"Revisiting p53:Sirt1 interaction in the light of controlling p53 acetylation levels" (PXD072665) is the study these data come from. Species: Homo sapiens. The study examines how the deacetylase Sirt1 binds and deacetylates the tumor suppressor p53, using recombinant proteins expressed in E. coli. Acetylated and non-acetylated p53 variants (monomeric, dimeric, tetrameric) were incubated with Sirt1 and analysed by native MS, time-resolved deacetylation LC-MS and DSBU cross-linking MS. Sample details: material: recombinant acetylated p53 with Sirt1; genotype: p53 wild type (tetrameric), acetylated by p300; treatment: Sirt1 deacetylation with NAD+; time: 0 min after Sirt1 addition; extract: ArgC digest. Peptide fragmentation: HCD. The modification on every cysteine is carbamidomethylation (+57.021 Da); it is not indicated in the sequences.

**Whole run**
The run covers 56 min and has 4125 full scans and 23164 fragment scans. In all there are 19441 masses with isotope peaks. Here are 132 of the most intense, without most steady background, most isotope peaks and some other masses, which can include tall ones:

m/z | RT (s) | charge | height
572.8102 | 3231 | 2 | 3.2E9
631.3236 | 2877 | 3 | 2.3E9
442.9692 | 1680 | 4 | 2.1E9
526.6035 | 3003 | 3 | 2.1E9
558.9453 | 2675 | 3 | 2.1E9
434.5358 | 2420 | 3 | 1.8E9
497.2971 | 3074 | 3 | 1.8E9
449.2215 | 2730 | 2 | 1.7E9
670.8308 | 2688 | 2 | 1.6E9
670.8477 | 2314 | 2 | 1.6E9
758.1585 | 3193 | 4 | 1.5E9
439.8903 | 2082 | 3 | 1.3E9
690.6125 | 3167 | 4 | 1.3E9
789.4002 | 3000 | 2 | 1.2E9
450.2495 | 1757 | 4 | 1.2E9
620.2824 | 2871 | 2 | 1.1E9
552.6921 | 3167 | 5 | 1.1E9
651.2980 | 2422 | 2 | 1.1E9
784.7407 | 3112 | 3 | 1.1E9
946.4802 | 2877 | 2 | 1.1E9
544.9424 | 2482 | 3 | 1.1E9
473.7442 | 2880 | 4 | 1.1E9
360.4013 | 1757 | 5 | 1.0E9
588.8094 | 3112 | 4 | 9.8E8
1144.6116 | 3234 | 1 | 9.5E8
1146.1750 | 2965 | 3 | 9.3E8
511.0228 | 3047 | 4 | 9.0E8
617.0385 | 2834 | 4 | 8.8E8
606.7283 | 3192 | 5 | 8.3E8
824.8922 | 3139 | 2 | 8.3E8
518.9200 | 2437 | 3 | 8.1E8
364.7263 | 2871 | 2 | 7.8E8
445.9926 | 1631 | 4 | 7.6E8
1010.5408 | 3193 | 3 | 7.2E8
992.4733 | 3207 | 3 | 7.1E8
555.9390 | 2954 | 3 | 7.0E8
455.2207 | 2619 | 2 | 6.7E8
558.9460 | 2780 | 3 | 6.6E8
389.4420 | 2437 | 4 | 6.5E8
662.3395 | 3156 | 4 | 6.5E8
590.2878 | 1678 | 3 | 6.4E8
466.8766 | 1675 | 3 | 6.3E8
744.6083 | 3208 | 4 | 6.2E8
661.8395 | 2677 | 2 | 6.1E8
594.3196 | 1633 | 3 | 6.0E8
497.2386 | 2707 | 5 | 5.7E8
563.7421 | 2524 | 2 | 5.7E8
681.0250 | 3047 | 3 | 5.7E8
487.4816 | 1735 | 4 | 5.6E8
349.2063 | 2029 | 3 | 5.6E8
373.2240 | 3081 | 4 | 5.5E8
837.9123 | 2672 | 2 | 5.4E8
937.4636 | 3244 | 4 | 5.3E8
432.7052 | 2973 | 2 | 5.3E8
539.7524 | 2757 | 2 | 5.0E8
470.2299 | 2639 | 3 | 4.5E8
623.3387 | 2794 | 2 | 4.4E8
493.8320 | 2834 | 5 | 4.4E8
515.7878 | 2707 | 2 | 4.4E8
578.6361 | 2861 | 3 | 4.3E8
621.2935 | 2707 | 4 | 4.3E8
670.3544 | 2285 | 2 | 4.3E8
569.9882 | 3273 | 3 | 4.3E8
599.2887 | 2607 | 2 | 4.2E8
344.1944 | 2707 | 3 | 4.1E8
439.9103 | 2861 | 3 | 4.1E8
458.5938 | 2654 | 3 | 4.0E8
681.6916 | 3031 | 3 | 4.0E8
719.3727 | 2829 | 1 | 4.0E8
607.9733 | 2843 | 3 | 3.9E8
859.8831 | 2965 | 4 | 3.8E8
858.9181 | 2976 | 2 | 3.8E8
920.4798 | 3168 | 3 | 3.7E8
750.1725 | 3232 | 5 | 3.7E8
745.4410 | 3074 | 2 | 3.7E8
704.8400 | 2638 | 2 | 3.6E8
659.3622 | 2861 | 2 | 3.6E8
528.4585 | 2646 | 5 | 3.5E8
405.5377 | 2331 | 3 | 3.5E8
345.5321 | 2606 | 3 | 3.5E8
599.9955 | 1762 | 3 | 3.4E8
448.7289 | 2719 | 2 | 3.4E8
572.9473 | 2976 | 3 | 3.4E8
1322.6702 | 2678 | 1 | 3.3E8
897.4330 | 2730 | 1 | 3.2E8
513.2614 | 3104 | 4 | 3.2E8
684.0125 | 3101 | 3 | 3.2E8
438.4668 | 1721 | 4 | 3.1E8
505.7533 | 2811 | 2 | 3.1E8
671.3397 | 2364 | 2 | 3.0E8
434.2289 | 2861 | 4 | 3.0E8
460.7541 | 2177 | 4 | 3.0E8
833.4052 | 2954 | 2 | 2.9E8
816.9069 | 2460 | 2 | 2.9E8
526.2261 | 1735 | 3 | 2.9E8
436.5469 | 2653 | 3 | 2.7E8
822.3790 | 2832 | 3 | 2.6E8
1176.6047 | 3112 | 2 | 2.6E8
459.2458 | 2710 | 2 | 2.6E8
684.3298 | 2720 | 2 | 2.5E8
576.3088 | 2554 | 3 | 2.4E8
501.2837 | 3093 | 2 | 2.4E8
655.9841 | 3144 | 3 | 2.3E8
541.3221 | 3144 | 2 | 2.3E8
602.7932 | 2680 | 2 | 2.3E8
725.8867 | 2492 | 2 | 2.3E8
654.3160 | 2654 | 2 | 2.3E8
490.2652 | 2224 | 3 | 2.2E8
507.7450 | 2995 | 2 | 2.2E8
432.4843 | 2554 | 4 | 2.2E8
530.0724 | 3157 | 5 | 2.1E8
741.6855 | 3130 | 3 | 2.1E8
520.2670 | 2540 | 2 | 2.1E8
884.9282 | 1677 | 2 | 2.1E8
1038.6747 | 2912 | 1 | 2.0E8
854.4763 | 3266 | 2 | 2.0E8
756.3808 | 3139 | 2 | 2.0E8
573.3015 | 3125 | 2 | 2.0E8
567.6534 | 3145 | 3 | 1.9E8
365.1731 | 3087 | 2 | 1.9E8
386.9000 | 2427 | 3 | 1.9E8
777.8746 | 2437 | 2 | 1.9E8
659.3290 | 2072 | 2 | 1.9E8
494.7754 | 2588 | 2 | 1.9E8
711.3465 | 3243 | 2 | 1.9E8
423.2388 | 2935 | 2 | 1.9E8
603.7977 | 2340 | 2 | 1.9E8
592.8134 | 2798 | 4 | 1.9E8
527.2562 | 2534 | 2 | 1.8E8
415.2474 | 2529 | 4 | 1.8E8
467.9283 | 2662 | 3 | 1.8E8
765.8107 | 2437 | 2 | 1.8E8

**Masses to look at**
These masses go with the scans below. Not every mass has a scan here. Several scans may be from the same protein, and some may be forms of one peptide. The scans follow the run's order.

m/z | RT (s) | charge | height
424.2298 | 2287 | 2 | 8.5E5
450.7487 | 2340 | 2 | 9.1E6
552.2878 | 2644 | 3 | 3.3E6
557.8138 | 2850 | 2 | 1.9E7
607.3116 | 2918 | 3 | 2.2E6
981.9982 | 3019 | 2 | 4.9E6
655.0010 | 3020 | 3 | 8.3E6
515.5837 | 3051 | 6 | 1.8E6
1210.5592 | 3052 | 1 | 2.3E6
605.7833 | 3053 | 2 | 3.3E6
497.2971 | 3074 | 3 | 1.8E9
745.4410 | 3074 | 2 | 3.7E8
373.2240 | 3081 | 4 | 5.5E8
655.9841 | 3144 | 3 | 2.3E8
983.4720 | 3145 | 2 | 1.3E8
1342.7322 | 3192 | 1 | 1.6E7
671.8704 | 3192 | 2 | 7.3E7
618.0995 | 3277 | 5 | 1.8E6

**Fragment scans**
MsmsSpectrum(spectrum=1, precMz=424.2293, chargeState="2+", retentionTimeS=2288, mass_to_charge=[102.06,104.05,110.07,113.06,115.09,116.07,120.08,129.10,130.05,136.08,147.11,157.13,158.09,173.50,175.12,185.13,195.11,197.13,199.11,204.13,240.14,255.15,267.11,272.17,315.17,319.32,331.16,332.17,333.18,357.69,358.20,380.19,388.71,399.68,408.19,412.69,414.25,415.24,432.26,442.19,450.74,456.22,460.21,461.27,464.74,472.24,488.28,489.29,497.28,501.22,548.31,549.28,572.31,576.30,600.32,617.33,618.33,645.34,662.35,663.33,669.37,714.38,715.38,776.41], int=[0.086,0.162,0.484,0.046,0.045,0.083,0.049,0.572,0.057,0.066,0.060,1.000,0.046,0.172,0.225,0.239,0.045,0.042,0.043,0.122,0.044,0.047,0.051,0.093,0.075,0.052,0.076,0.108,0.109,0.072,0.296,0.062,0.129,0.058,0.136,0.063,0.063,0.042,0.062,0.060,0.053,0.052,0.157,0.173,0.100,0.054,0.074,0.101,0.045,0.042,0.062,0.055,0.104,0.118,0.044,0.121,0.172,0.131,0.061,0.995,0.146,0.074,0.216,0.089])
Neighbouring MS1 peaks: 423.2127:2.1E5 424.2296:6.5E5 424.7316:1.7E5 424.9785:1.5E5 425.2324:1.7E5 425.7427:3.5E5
Assignments: 147.11: y1+ | 204.13: y2+ | 333.18: y3+ | 461.27: y4+ | 576.30: y5+ | 663.33: y6+ | 332.17: y6++ | 776.41: y7+ | 388.71: y7++ | 185.13: b2+ | 129.10: y1-H2O+ | 315.17: y3-H2O+ | 380.19: y7-NH3++ | 157.13: a2+ | 331.16: internal SDK | 460.21: internal SDKE | 102.06: imm E
Peptide call: ALSDKEGK
Posterior probability: 99%
From: NAD-dependent protein deacetylase sirtuin-1 (SIRT1, Q96EB6)

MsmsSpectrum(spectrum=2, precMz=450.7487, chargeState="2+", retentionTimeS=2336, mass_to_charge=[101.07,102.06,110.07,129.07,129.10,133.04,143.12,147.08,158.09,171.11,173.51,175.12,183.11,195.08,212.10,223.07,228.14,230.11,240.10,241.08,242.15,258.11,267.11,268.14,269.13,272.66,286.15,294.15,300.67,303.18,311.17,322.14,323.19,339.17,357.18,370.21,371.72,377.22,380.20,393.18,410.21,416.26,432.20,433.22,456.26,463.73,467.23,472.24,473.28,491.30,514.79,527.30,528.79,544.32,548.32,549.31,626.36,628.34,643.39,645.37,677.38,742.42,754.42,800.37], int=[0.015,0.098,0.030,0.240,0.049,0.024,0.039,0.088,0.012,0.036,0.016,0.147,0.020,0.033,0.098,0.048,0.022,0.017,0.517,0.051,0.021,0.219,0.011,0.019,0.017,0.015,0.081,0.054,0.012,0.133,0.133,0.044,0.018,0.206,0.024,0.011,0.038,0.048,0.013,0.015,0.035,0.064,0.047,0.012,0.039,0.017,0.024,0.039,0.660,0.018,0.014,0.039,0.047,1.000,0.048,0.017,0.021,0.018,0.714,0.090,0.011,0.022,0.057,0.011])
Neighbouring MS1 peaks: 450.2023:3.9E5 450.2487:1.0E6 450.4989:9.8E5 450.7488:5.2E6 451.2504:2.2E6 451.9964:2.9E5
Assignments: 175.12: y1+ | 303.18: y2+ | 416.26: y3+ | 473.28: y4+ | 544.32: y5+ | 272.66: y5++ | 643.39: y6+ | 258.11: b2+ | 357.18: b3+ | 158.09: y1-NH3+ | 286.15: y2-NH3+ | 456.26: y4-NH3+ | 527.30: y5-NH3+ | 626.36: y6-NH3+ | 754.42: y7-NH3+ | 240.10: b2-H2O+ | 241.08: b2-NH3+ | 339.17: b3-H2O+ | 410.21: b4-H2O+ | 467.23: b5-H2O+ | 102.06: a1+ | 230.11: a2+ | 129.07: internal AG | 143.12: internal VA-CO | 171.11: internal VA | 228.14: internal QV | 242.15: internal IQ | 370.21: internal AGIQ | 101.07: imm Q
Peptide call: EQVAGIQR
Posterior probability: 99%
From: NAD-dependent protein deacetylase sirtuin-1 (SIRT1, Q96EB6)

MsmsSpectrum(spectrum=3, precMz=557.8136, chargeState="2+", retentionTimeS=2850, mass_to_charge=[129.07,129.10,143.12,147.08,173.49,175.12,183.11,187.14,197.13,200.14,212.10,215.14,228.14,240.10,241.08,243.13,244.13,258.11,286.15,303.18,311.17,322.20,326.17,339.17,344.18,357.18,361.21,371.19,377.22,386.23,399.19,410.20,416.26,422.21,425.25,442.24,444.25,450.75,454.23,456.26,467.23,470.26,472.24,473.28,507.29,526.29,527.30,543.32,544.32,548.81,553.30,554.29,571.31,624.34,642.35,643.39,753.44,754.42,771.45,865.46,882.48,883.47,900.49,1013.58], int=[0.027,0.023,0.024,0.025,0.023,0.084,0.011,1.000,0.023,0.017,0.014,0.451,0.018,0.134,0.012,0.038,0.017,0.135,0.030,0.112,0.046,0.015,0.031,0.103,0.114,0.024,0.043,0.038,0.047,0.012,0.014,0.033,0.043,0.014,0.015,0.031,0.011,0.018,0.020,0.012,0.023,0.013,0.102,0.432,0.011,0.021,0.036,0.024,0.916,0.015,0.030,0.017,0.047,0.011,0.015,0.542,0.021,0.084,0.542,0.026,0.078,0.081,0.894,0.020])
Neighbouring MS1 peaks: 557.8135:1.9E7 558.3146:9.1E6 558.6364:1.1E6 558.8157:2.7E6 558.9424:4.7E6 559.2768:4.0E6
Against scan 2, the neutral mass is about 214.13 Da heavier. The peaks in common include that scan's y1+, y2+, y3+, y4+, y5+ and y6+. Shifted by that mass: scan 2's b2+ to 472.24 (b4+ here), b3+ to 571.31 (b5+ here).
Assignments: 175.12: y1+ | 303.18: y2+ | 416.26: y3+ | 473.28: y4+ | 544.32: y5+ | 643.39: y6+ | 322.20: y6++ | 771.45: y7+ | 386.23: y7++ | 900.49: y8+ | 450.75: y8++ | 1013.58: y9+ | 507.29: y9++ | 215.14: b2+ | 344.18: b3+ | 472.24: b4+ | 571.31: b5+ | 642.35: b6+ | 286.15: y2-NH3+ | 456.26: y4-NH3+ | 527.30: y5-NH3+ | 754.42: y7-NH3+ | 882.48: y8-H2O+ | 883.47: y8-NH3+ | 442.24: y8-NH3++ | 197.13: b2-H2O+ | 326.17: b3-H2O+ | 454.23: b4-H2O+ | 553.30: b5-H2O+ | 624.34: b6-H2O+ | 187.14: a2+ | 444.25: a4+ | 543.32: a5+ | 548.81: precursor-H2O++ | 129.07: internal AG | 200.14: internal QV-CO | 228.14: internal QV | 240.10: internal EQ-H2O | 243.13: internal LE | 258.11: internal EQ | 339.17: internal EQV-H2O | 357.18: internal EQV | 371.19: internal LEQ | 470.26: internal LEQV
Peptide call: TLEQVAGIQR
Posterior probability: 99%
From: NAD-dependent protein deacetylase sirtuin-1 (SIRT1, Q96EB6)

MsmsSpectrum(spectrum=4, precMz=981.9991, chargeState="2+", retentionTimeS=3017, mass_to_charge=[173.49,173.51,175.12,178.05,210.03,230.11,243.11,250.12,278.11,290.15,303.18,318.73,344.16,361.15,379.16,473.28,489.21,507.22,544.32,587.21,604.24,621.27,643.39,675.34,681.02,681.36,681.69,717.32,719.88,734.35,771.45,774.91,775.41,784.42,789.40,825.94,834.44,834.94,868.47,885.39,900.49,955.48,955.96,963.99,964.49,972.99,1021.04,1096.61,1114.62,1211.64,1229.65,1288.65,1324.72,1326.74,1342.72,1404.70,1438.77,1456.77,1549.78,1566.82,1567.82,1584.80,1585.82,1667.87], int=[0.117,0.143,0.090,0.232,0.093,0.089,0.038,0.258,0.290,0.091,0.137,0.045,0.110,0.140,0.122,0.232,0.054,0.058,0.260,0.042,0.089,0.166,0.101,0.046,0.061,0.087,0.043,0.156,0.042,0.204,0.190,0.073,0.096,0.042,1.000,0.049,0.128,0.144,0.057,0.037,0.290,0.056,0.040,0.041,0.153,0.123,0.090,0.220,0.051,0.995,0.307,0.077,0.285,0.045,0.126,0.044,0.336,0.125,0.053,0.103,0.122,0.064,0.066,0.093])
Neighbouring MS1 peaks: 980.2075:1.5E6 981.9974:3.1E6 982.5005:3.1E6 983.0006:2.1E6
Compared with scan 3, the neutral mass is about 848.37 Da heavier. Shared peaks include that scan's y1+, y2+, y4+, y5+, y6+, y7+ and y8+.
Assignments: 175.12: y1+ | 303.18: y2+ | 473.28: y4+ | 544.32: y5+ | 643.39: y6+ | 771.45: y7+ | 900.49: y8+ | 1114.62: y10+ | 1229.65: y11+ | 1342.72: y12+ | 1456.77: y13+ | 278.11: b2+ | 379.16: b3+ | 507.22: b4+ | 621.27: b5+ | 734.35: b6+ | 1096.61: y10-H2O+ | 1211.64: y11-H2O+ | 1324.72: y12-H2O+ | 1438.77: y13-H2O+ | 719.88: y13-H2O++ | 1566.82: y14-H2O+ | 1567.82: y14-NH3+ | 784.42: y14-NH3++ | 1667.87: y15-H2O+ | 834.44: y15-H2O++ | 834.94: y15-NH3++ | 361.15: b3-H2O+ | 489.21: b4-H2O+ | 604.24: b5-NH3+ | 717.32: b6-NH3+ | 250.12: a2+ | 972.99: precursor-H2O++ | 230.11: internal TQ | 243.11: internal QN | 344.16: internal TQN
Peptide call: NYTQNIDTLEQVAGIQR
Posterior probability: 99%
From: NAD-dependent protein deacetylase sirtuin-1 (SIRT1, Q96EB6)

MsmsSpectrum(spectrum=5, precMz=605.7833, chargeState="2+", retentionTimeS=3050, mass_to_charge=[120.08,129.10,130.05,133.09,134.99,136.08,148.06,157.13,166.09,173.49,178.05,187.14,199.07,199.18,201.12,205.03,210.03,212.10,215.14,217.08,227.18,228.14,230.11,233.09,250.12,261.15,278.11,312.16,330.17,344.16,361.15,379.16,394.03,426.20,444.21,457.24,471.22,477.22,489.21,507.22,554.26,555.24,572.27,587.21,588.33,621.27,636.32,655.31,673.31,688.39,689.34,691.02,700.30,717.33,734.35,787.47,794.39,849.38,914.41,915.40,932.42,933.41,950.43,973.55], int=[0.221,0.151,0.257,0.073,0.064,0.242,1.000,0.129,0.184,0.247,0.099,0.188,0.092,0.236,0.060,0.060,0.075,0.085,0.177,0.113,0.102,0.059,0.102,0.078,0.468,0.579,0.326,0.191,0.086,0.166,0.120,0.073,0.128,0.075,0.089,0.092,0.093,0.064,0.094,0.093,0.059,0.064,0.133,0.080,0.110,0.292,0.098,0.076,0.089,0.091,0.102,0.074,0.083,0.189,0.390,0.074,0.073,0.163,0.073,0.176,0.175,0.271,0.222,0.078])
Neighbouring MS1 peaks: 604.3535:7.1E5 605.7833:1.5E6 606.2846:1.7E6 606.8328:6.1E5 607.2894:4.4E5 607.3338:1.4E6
Compared with scan 4, the neutral mass is about 752.43 Da lighter. The peaks in common include scan 4's b2+, b3+, b4+, b5+ and b6+. Moved by the same mass: scan 4's y8+ to 148.06 (y1+ here), y11+ to 477.22 (y4+ here).
Assignments: 148.06: y1+ | 261.15: y2+ | 477.22: y4+ | 278.11: b2+ | 379.16: b3+ | 507.22: b4+ | 621.27: b5+ | 734.35: b6+ | 849.38: b7+ | 950.43: b8+ | 130.05: y1-H2O+ | 361.15: b3-H2O+ | 489.21: b4-H2O+ | 717.33: b6-NH3+ | 932.42: b8-H2O+ | 933.41: b8-NH3+ | 250.12: a2+ | 187.14: internal TL-CO | 199.07: internal DT-H2O | 212.10: internal TQ-H2O | 215.14: internal TL | 217.08: internal DT | 228.14: internal NI | 230.11: internal TQ | 312.16: internal IDT-H2O | 330.17: internal IDT | 344.16: internal TQN | 444.21: internal NIDT | 457.24: internal TQNI | 471.22: internal QNID | 136.08: imm Y
Peptide call: NYTQNIDTLE
Posterior probability: 99%
From: NAD-dependent protein deacetylase sirtuin-1 (SIRT1, Q96EB6)

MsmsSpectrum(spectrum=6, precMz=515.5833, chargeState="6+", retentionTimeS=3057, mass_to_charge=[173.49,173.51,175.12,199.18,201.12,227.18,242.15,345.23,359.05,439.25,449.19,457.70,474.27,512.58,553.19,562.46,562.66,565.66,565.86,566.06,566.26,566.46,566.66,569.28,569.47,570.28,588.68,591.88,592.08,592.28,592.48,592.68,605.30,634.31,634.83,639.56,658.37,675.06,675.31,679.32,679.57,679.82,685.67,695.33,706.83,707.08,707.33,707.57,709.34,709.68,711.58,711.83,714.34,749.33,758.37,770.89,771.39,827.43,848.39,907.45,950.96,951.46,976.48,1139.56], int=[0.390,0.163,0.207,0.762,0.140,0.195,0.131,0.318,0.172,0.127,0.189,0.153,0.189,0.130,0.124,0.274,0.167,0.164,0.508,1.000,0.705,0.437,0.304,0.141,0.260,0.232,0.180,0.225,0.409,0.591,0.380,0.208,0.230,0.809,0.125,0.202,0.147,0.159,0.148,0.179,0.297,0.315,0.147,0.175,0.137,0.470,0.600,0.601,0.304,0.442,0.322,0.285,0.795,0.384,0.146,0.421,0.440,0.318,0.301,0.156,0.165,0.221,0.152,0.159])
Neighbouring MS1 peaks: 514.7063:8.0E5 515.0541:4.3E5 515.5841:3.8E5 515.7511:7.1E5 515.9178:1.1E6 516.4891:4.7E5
Assignments: 175.12: y1+ | 345.23: y3+ | 474.27: y4+ | 749.33: y6+ | 848.39: y7+ | 976.48: y8+ | 1139.56: y9+ | 570.28: y9++ | 714.34: y11++ | 770.89: y12++ | 827.43: y13++ | 907.45: y14++ | 605.30: y14+++ | 950.96: y15++ | 227.18: b2+ | 709.34: b6+ | 199.18: a2+ | 771.39: y12++ 13C | 951.46: y15++ 13C
Peptide call: IIQCHGSFATASCLICKYKVDCEAVR isolated at M+2
Posterior probability: 75%
Other candidates: IIQ[+0.9840]CHGSFATASCLICKYKVDCEAVR isolated at M+1, 20%
The extra dalton could be deamidation or an isotope peak.
From: NAD-dependent protein deacetylase sirtuin-1 (SIRT1, Q96EB6)

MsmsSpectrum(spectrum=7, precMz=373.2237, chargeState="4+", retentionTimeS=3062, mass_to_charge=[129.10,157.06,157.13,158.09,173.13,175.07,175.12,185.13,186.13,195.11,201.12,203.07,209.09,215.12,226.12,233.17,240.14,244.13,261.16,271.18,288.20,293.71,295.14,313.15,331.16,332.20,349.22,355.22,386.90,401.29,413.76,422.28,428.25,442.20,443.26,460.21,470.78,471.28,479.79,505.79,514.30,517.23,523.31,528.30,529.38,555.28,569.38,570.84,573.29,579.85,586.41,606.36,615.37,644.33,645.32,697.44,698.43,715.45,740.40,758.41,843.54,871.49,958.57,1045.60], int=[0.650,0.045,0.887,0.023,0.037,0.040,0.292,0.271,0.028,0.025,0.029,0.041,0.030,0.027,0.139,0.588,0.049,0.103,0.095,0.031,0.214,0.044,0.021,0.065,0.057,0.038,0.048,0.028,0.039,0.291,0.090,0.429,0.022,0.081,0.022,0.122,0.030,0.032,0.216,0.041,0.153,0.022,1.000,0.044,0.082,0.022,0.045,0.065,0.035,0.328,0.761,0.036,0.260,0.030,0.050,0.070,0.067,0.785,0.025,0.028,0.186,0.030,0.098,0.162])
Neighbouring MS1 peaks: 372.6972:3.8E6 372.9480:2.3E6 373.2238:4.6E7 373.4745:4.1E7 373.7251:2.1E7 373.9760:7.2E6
Assignments: 175.12: y1+ | 288.20: y2+ | 401.29: y3+ | 529.38: y4+ | 586.41: y5+ | 293.71: y5++ | 715.45: y6+ | 843.54: y7+ | 422.28: y7++ | 958.57: y8+ | 479.79: y8++ | 1045.60: y9+ | 523.31: y9++ | 579.85: y10++ | 386.90: y10+++ | 615.37: y11++ | 261.16: b2+ | 332.20: b3+ | 158.09: y1-NH3+ | 271.18: y2-NH3+ | 569.38: y5-NH3+ | 697.44: y6-H2O+ | 698.43: y6-NH3+ | 349.22: y6-H2O++ | 413.76: y7-NH3++ | 470.78: y8-H2O++ | 471.28: y8-NH3++ | 570.84: y10-H2O++ | 606.36: y11-H2O++ | 514.30: b5-H2O+ | 758.41: b7-NH3+ | 233.17: a2+ | 157.13: internal IA-CO | 173.13: internal LS-CO | 175.07: internal SD-CO | 185.13: internal IA | 186.13: internal GK | 201.12: internal LS | 203.07: internal SD | 244.13: internal DK | 313.15: internal SDK-H2O | 331.16: internal SDK | 428.25: internal EGKL | 443.26: internal KEGK | 460.21: internal SDKE
Peptide call: FIALSDKEGKLLR
Posterior probability: 99%
From: NAD-dependent protein deacetylase sirtuin-1 (SIRT1, Q96EB6)

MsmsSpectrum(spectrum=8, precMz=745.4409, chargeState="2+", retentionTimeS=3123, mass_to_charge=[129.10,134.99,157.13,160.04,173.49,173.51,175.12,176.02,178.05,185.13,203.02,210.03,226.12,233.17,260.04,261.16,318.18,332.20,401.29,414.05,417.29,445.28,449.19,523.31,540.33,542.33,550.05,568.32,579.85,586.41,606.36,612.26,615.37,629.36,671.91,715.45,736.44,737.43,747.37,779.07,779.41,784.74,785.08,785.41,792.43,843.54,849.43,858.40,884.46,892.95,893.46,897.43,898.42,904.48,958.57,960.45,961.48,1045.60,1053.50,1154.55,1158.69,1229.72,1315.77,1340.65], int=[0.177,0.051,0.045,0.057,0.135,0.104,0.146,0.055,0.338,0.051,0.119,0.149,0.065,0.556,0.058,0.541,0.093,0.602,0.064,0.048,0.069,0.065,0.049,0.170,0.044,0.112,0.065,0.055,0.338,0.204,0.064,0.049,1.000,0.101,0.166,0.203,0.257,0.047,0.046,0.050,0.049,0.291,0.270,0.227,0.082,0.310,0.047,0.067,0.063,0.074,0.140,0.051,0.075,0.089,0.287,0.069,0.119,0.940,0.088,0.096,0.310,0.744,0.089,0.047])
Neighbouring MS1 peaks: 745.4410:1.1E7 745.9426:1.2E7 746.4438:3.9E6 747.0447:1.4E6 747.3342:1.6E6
The same neutral mass as scan 7, in a different charge state. Shared peaks include scan 7's y5+, y6+, y7+, y8+, y9+, y9++, y10++ and y11++.
Assignments: 175.12: y1+ | 401.29: y3+ | 586.41: y5+ | 715.45: y6+ | 843.54: y7+ | 958.57: y8+ | 1045.60: y9+ | 523.31: y9++ | 1158.69: y10+ | 579.85: y10++ | 1229.72: y11+ | 615.37: y11++ | 671.91: y12++ | 261.16: b2+ | 332.20: b3+ | 445.28: b4+ | 904.48: b8+ | 1315.77: b12+ | 606.36: y11-H2O++ | 233.17: a2+ | 417.29: a4+ | 736.44: precursor-H2O++ | 157.13: internal IA-CO | 185.13: internal IA
Peptide call: FIALSDKEGKLLR
Posterior probability: 99%
From: NAD-dependent protein deacetylase sirtuin-1 (SIRT1, Q96EB6)

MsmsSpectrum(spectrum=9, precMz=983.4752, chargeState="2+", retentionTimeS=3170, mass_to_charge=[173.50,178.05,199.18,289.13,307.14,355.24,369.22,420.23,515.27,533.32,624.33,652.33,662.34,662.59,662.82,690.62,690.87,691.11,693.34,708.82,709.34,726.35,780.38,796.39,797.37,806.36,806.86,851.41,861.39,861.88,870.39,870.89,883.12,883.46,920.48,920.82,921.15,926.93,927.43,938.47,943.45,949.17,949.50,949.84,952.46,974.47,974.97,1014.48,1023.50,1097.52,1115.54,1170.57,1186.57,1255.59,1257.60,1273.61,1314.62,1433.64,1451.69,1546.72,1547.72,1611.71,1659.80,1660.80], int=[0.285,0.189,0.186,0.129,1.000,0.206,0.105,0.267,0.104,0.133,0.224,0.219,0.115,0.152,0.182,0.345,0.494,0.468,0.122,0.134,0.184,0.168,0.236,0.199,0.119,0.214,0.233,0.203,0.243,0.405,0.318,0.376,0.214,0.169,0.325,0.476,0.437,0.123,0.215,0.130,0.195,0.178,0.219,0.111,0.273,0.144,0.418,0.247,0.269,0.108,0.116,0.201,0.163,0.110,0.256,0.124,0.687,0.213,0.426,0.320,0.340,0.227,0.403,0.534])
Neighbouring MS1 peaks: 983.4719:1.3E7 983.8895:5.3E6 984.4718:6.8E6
Assignments: 307.14: y2+ | 420.23: y3+ | 533.32: y4+ | 693.34: y5+ | 780.38: y6+ | 851.41: y7+ | 952.46: y8+ | 1023.50: y9+ | 1170.57: y10+ | 1257.60: y11+ | 1314.62: y12+ | 1451.69: y13+ | 726.35: y13++ | 1611.71: y14+ | 806.36: y14++ | 870.39: y15++ | 926.93: y16++ | 355.24: b3+ | 515.27: b4+ | 652.33: b5+ | 709.34: b6+ | 796.39: b7+ | 943.45: b8+ | 1014.48: b9+ | 1115.54: b10+ | 1186.57: b11+ | 1273.61: b12+ | 1433.64: b13+ | 1546.72: b14+ | 1659.80: b15+ | 289.13: y2-H2O+ | 861.39: y15-H2O++ | 861.88: y15-NH3++ | 1097.52: b10-H2O+ | 1255.59: b12-H2O+ | 199.18: a2+ | 624.33: a5+ | 974.47: precursor-H2O++ | 974.97: precursor-NH3++ | 806.86: y14++ 13C | 870.89: y15++ 13C | 927.43: y16++ 13C | 1547.72: b14+ 13C | 1660.80: b15+ 13C
Peptide call: IIQCHGSFATASCLICK
Posterior probability: 99%
From: NAD-dependent protein deacetylase sirtuin-1 (SIRT1, Q96EB6)

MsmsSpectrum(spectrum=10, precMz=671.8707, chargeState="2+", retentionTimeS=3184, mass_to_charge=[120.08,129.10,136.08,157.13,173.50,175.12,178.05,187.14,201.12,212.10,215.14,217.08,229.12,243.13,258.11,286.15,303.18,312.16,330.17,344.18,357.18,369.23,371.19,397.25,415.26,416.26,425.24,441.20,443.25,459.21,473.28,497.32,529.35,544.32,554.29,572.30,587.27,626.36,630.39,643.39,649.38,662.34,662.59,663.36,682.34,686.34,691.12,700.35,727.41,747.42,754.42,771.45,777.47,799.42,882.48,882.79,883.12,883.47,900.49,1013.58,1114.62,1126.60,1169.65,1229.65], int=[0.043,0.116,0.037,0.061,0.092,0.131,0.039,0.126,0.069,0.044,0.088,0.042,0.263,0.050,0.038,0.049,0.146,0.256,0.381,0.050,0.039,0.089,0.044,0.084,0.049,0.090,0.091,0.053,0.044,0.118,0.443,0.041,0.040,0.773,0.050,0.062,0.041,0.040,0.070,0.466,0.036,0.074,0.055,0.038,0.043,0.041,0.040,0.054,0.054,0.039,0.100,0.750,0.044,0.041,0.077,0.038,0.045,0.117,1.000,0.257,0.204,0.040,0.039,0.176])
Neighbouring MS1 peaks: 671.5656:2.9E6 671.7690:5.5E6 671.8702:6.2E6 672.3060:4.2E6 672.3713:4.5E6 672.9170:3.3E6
Compared with scan 3, the neutral mass is about 228.11 Da heavier. The peaks in common include that scan's y2+, y3+, y4+, y5+, y6+, y7+, y8+ and y9+. Shifted by that mass: that scan's b2+ to 443.25 (b4+ here), b3+ to 572.30 (b5+ here), b4+ to 700.35 (b6+ here), b5+ to 799.42 (b7+ here).
Assignments: 175.12: y1+ | 303.18: y2+ | 416.26: y3+ | 473.28: y4+ | 544.32: y5+ | 643.39: y6+ | 771.45: y7+ | 900.49: y8+ | 1013.58: y9+ | 1114.62: y10+ | 1229.65: y11+ | 229.12: b2+ | 330.17: b3+ | 443.25: b4+ | 572.30: b5+ | 700.35: b6+ | 799.42: b7+ | 626.36: y6-NH3+ | 754.42: y7-NH3+ | 882.48: y8-H2O+ | 883.47: y8-NH3+ | 312.16: b3-H2O+ | 425.24: b4-H2O+ | 554.29: b5-H2O+ | 682.34: b6-H2O+ | 201.12: a2+ | 415.26: a4+ | 663.36: precursor-NH3++ | 187.14: internal TL-CO | 215.14: internal TL | 217.08: internal DT | 243.13: internal LE | 258.11: internal EQ | 344.18: internal TLE | 357.18: internal EQV | 371.19: internal LEQ | 459.21: internal DTLE
Peptide call: IDTLEQVAGIQR
Posterior probability: 99%
From: NAD-dependent protein deacetylase sirtuin-1 (SIRT1, Q96EB6)

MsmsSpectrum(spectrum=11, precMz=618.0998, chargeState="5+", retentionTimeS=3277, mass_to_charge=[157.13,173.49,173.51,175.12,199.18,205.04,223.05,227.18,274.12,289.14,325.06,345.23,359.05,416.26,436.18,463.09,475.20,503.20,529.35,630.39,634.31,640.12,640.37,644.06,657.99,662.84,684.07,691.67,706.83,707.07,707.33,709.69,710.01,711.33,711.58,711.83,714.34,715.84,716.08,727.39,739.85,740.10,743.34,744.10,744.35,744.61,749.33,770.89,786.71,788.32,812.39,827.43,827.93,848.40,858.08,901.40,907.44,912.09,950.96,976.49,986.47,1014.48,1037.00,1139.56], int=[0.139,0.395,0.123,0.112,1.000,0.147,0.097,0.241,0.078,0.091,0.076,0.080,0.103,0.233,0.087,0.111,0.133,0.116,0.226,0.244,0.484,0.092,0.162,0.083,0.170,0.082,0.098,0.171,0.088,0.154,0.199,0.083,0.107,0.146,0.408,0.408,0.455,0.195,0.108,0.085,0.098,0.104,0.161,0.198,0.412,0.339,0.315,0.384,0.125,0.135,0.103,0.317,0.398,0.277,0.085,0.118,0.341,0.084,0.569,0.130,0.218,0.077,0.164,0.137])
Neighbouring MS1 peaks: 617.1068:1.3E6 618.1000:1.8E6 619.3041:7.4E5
Assignments: 175.12: y1+ | 345.23: y3+ | 634.31: y5+ | 749.33: y6+ | 848.40: y7+ | 976.49: y8+ | 1139.56: y9+ | 714.34: y11++ | 770.89: y12++ | 827.43: y13++ | 907.44: y14++ | 950.96: y15++ | 986.47: y16++ | 657.99: y16+++ | 1037.00: y17++ | 691.67: y17+++ | 812.39: y21+++ | 858.08: y22+++ | 227.18: b2+ | 1014.48: b9+ | 901.40: b16-H2O++ | 199.18: a2+ | 274.12: internal CL | 289.14: internal CK | 827.93: y13++ 13C
Peptide call: IIQCHGSFATASCLICKYKVDCEAVR
Posterior probability: 99%
From: NAD-dependent protein deacetylase sirtuin-1 (SIRT1, Q96EB6)

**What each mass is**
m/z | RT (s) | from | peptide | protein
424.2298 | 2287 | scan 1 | ALSDKEGK | SIRT1
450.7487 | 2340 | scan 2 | EQVAGIQR | SIRT1
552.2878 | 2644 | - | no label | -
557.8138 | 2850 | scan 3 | TLEQVAGIQR | SIRT1
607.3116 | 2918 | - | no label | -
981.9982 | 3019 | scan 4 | NYTQNIDTLEQVAGIQR | SIRT1
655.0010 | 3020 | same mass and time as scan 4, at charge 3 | NYTQNIDTLEQVAGIQR | SIRT1
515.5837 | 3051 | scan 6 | IIQCHGSFATASCLICKYKVDCEAVR isolated at M+2 (uncertain) | SIRT1
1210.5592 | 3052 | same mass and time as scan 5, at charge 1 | NYTQNIDTLE | SIRT1
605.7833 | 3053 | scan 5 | NYTQNIDTLE | SIRT1
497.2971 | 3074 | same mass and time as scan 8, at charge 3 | FIALSDKEGKLLR | SIRT1
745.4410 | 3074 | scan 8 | FIALSDKEGKLLR | SIRT1
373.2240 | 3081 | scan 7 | FIALSDKEGKLLR | SIRT1
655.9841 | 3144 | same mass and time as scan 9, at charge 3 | IIQCHGSFATASCLICK | SIRT1
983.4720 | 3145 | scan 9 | IIQCHGSFATASCLICK | SIRT1
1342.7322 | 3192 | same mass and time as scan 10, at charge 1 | IDTLEQVAGIQR | SIRT1
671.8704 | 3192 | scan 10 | IDTLEQVAGIQR | SIRT1
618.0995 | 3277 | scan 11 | IIQCHGSFATASCLICKYKVDCEAVR | SIRT1

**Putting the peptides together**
- Scans 1, 2, 3, 4, 5, 6, 7, 8, 9, 10 and 11: 9 peptides of NAD-dependent protein deacetylase sirtuin-1 (SIRT1, Q96EB6). These scans cover residues 329-384 of its 747 residues.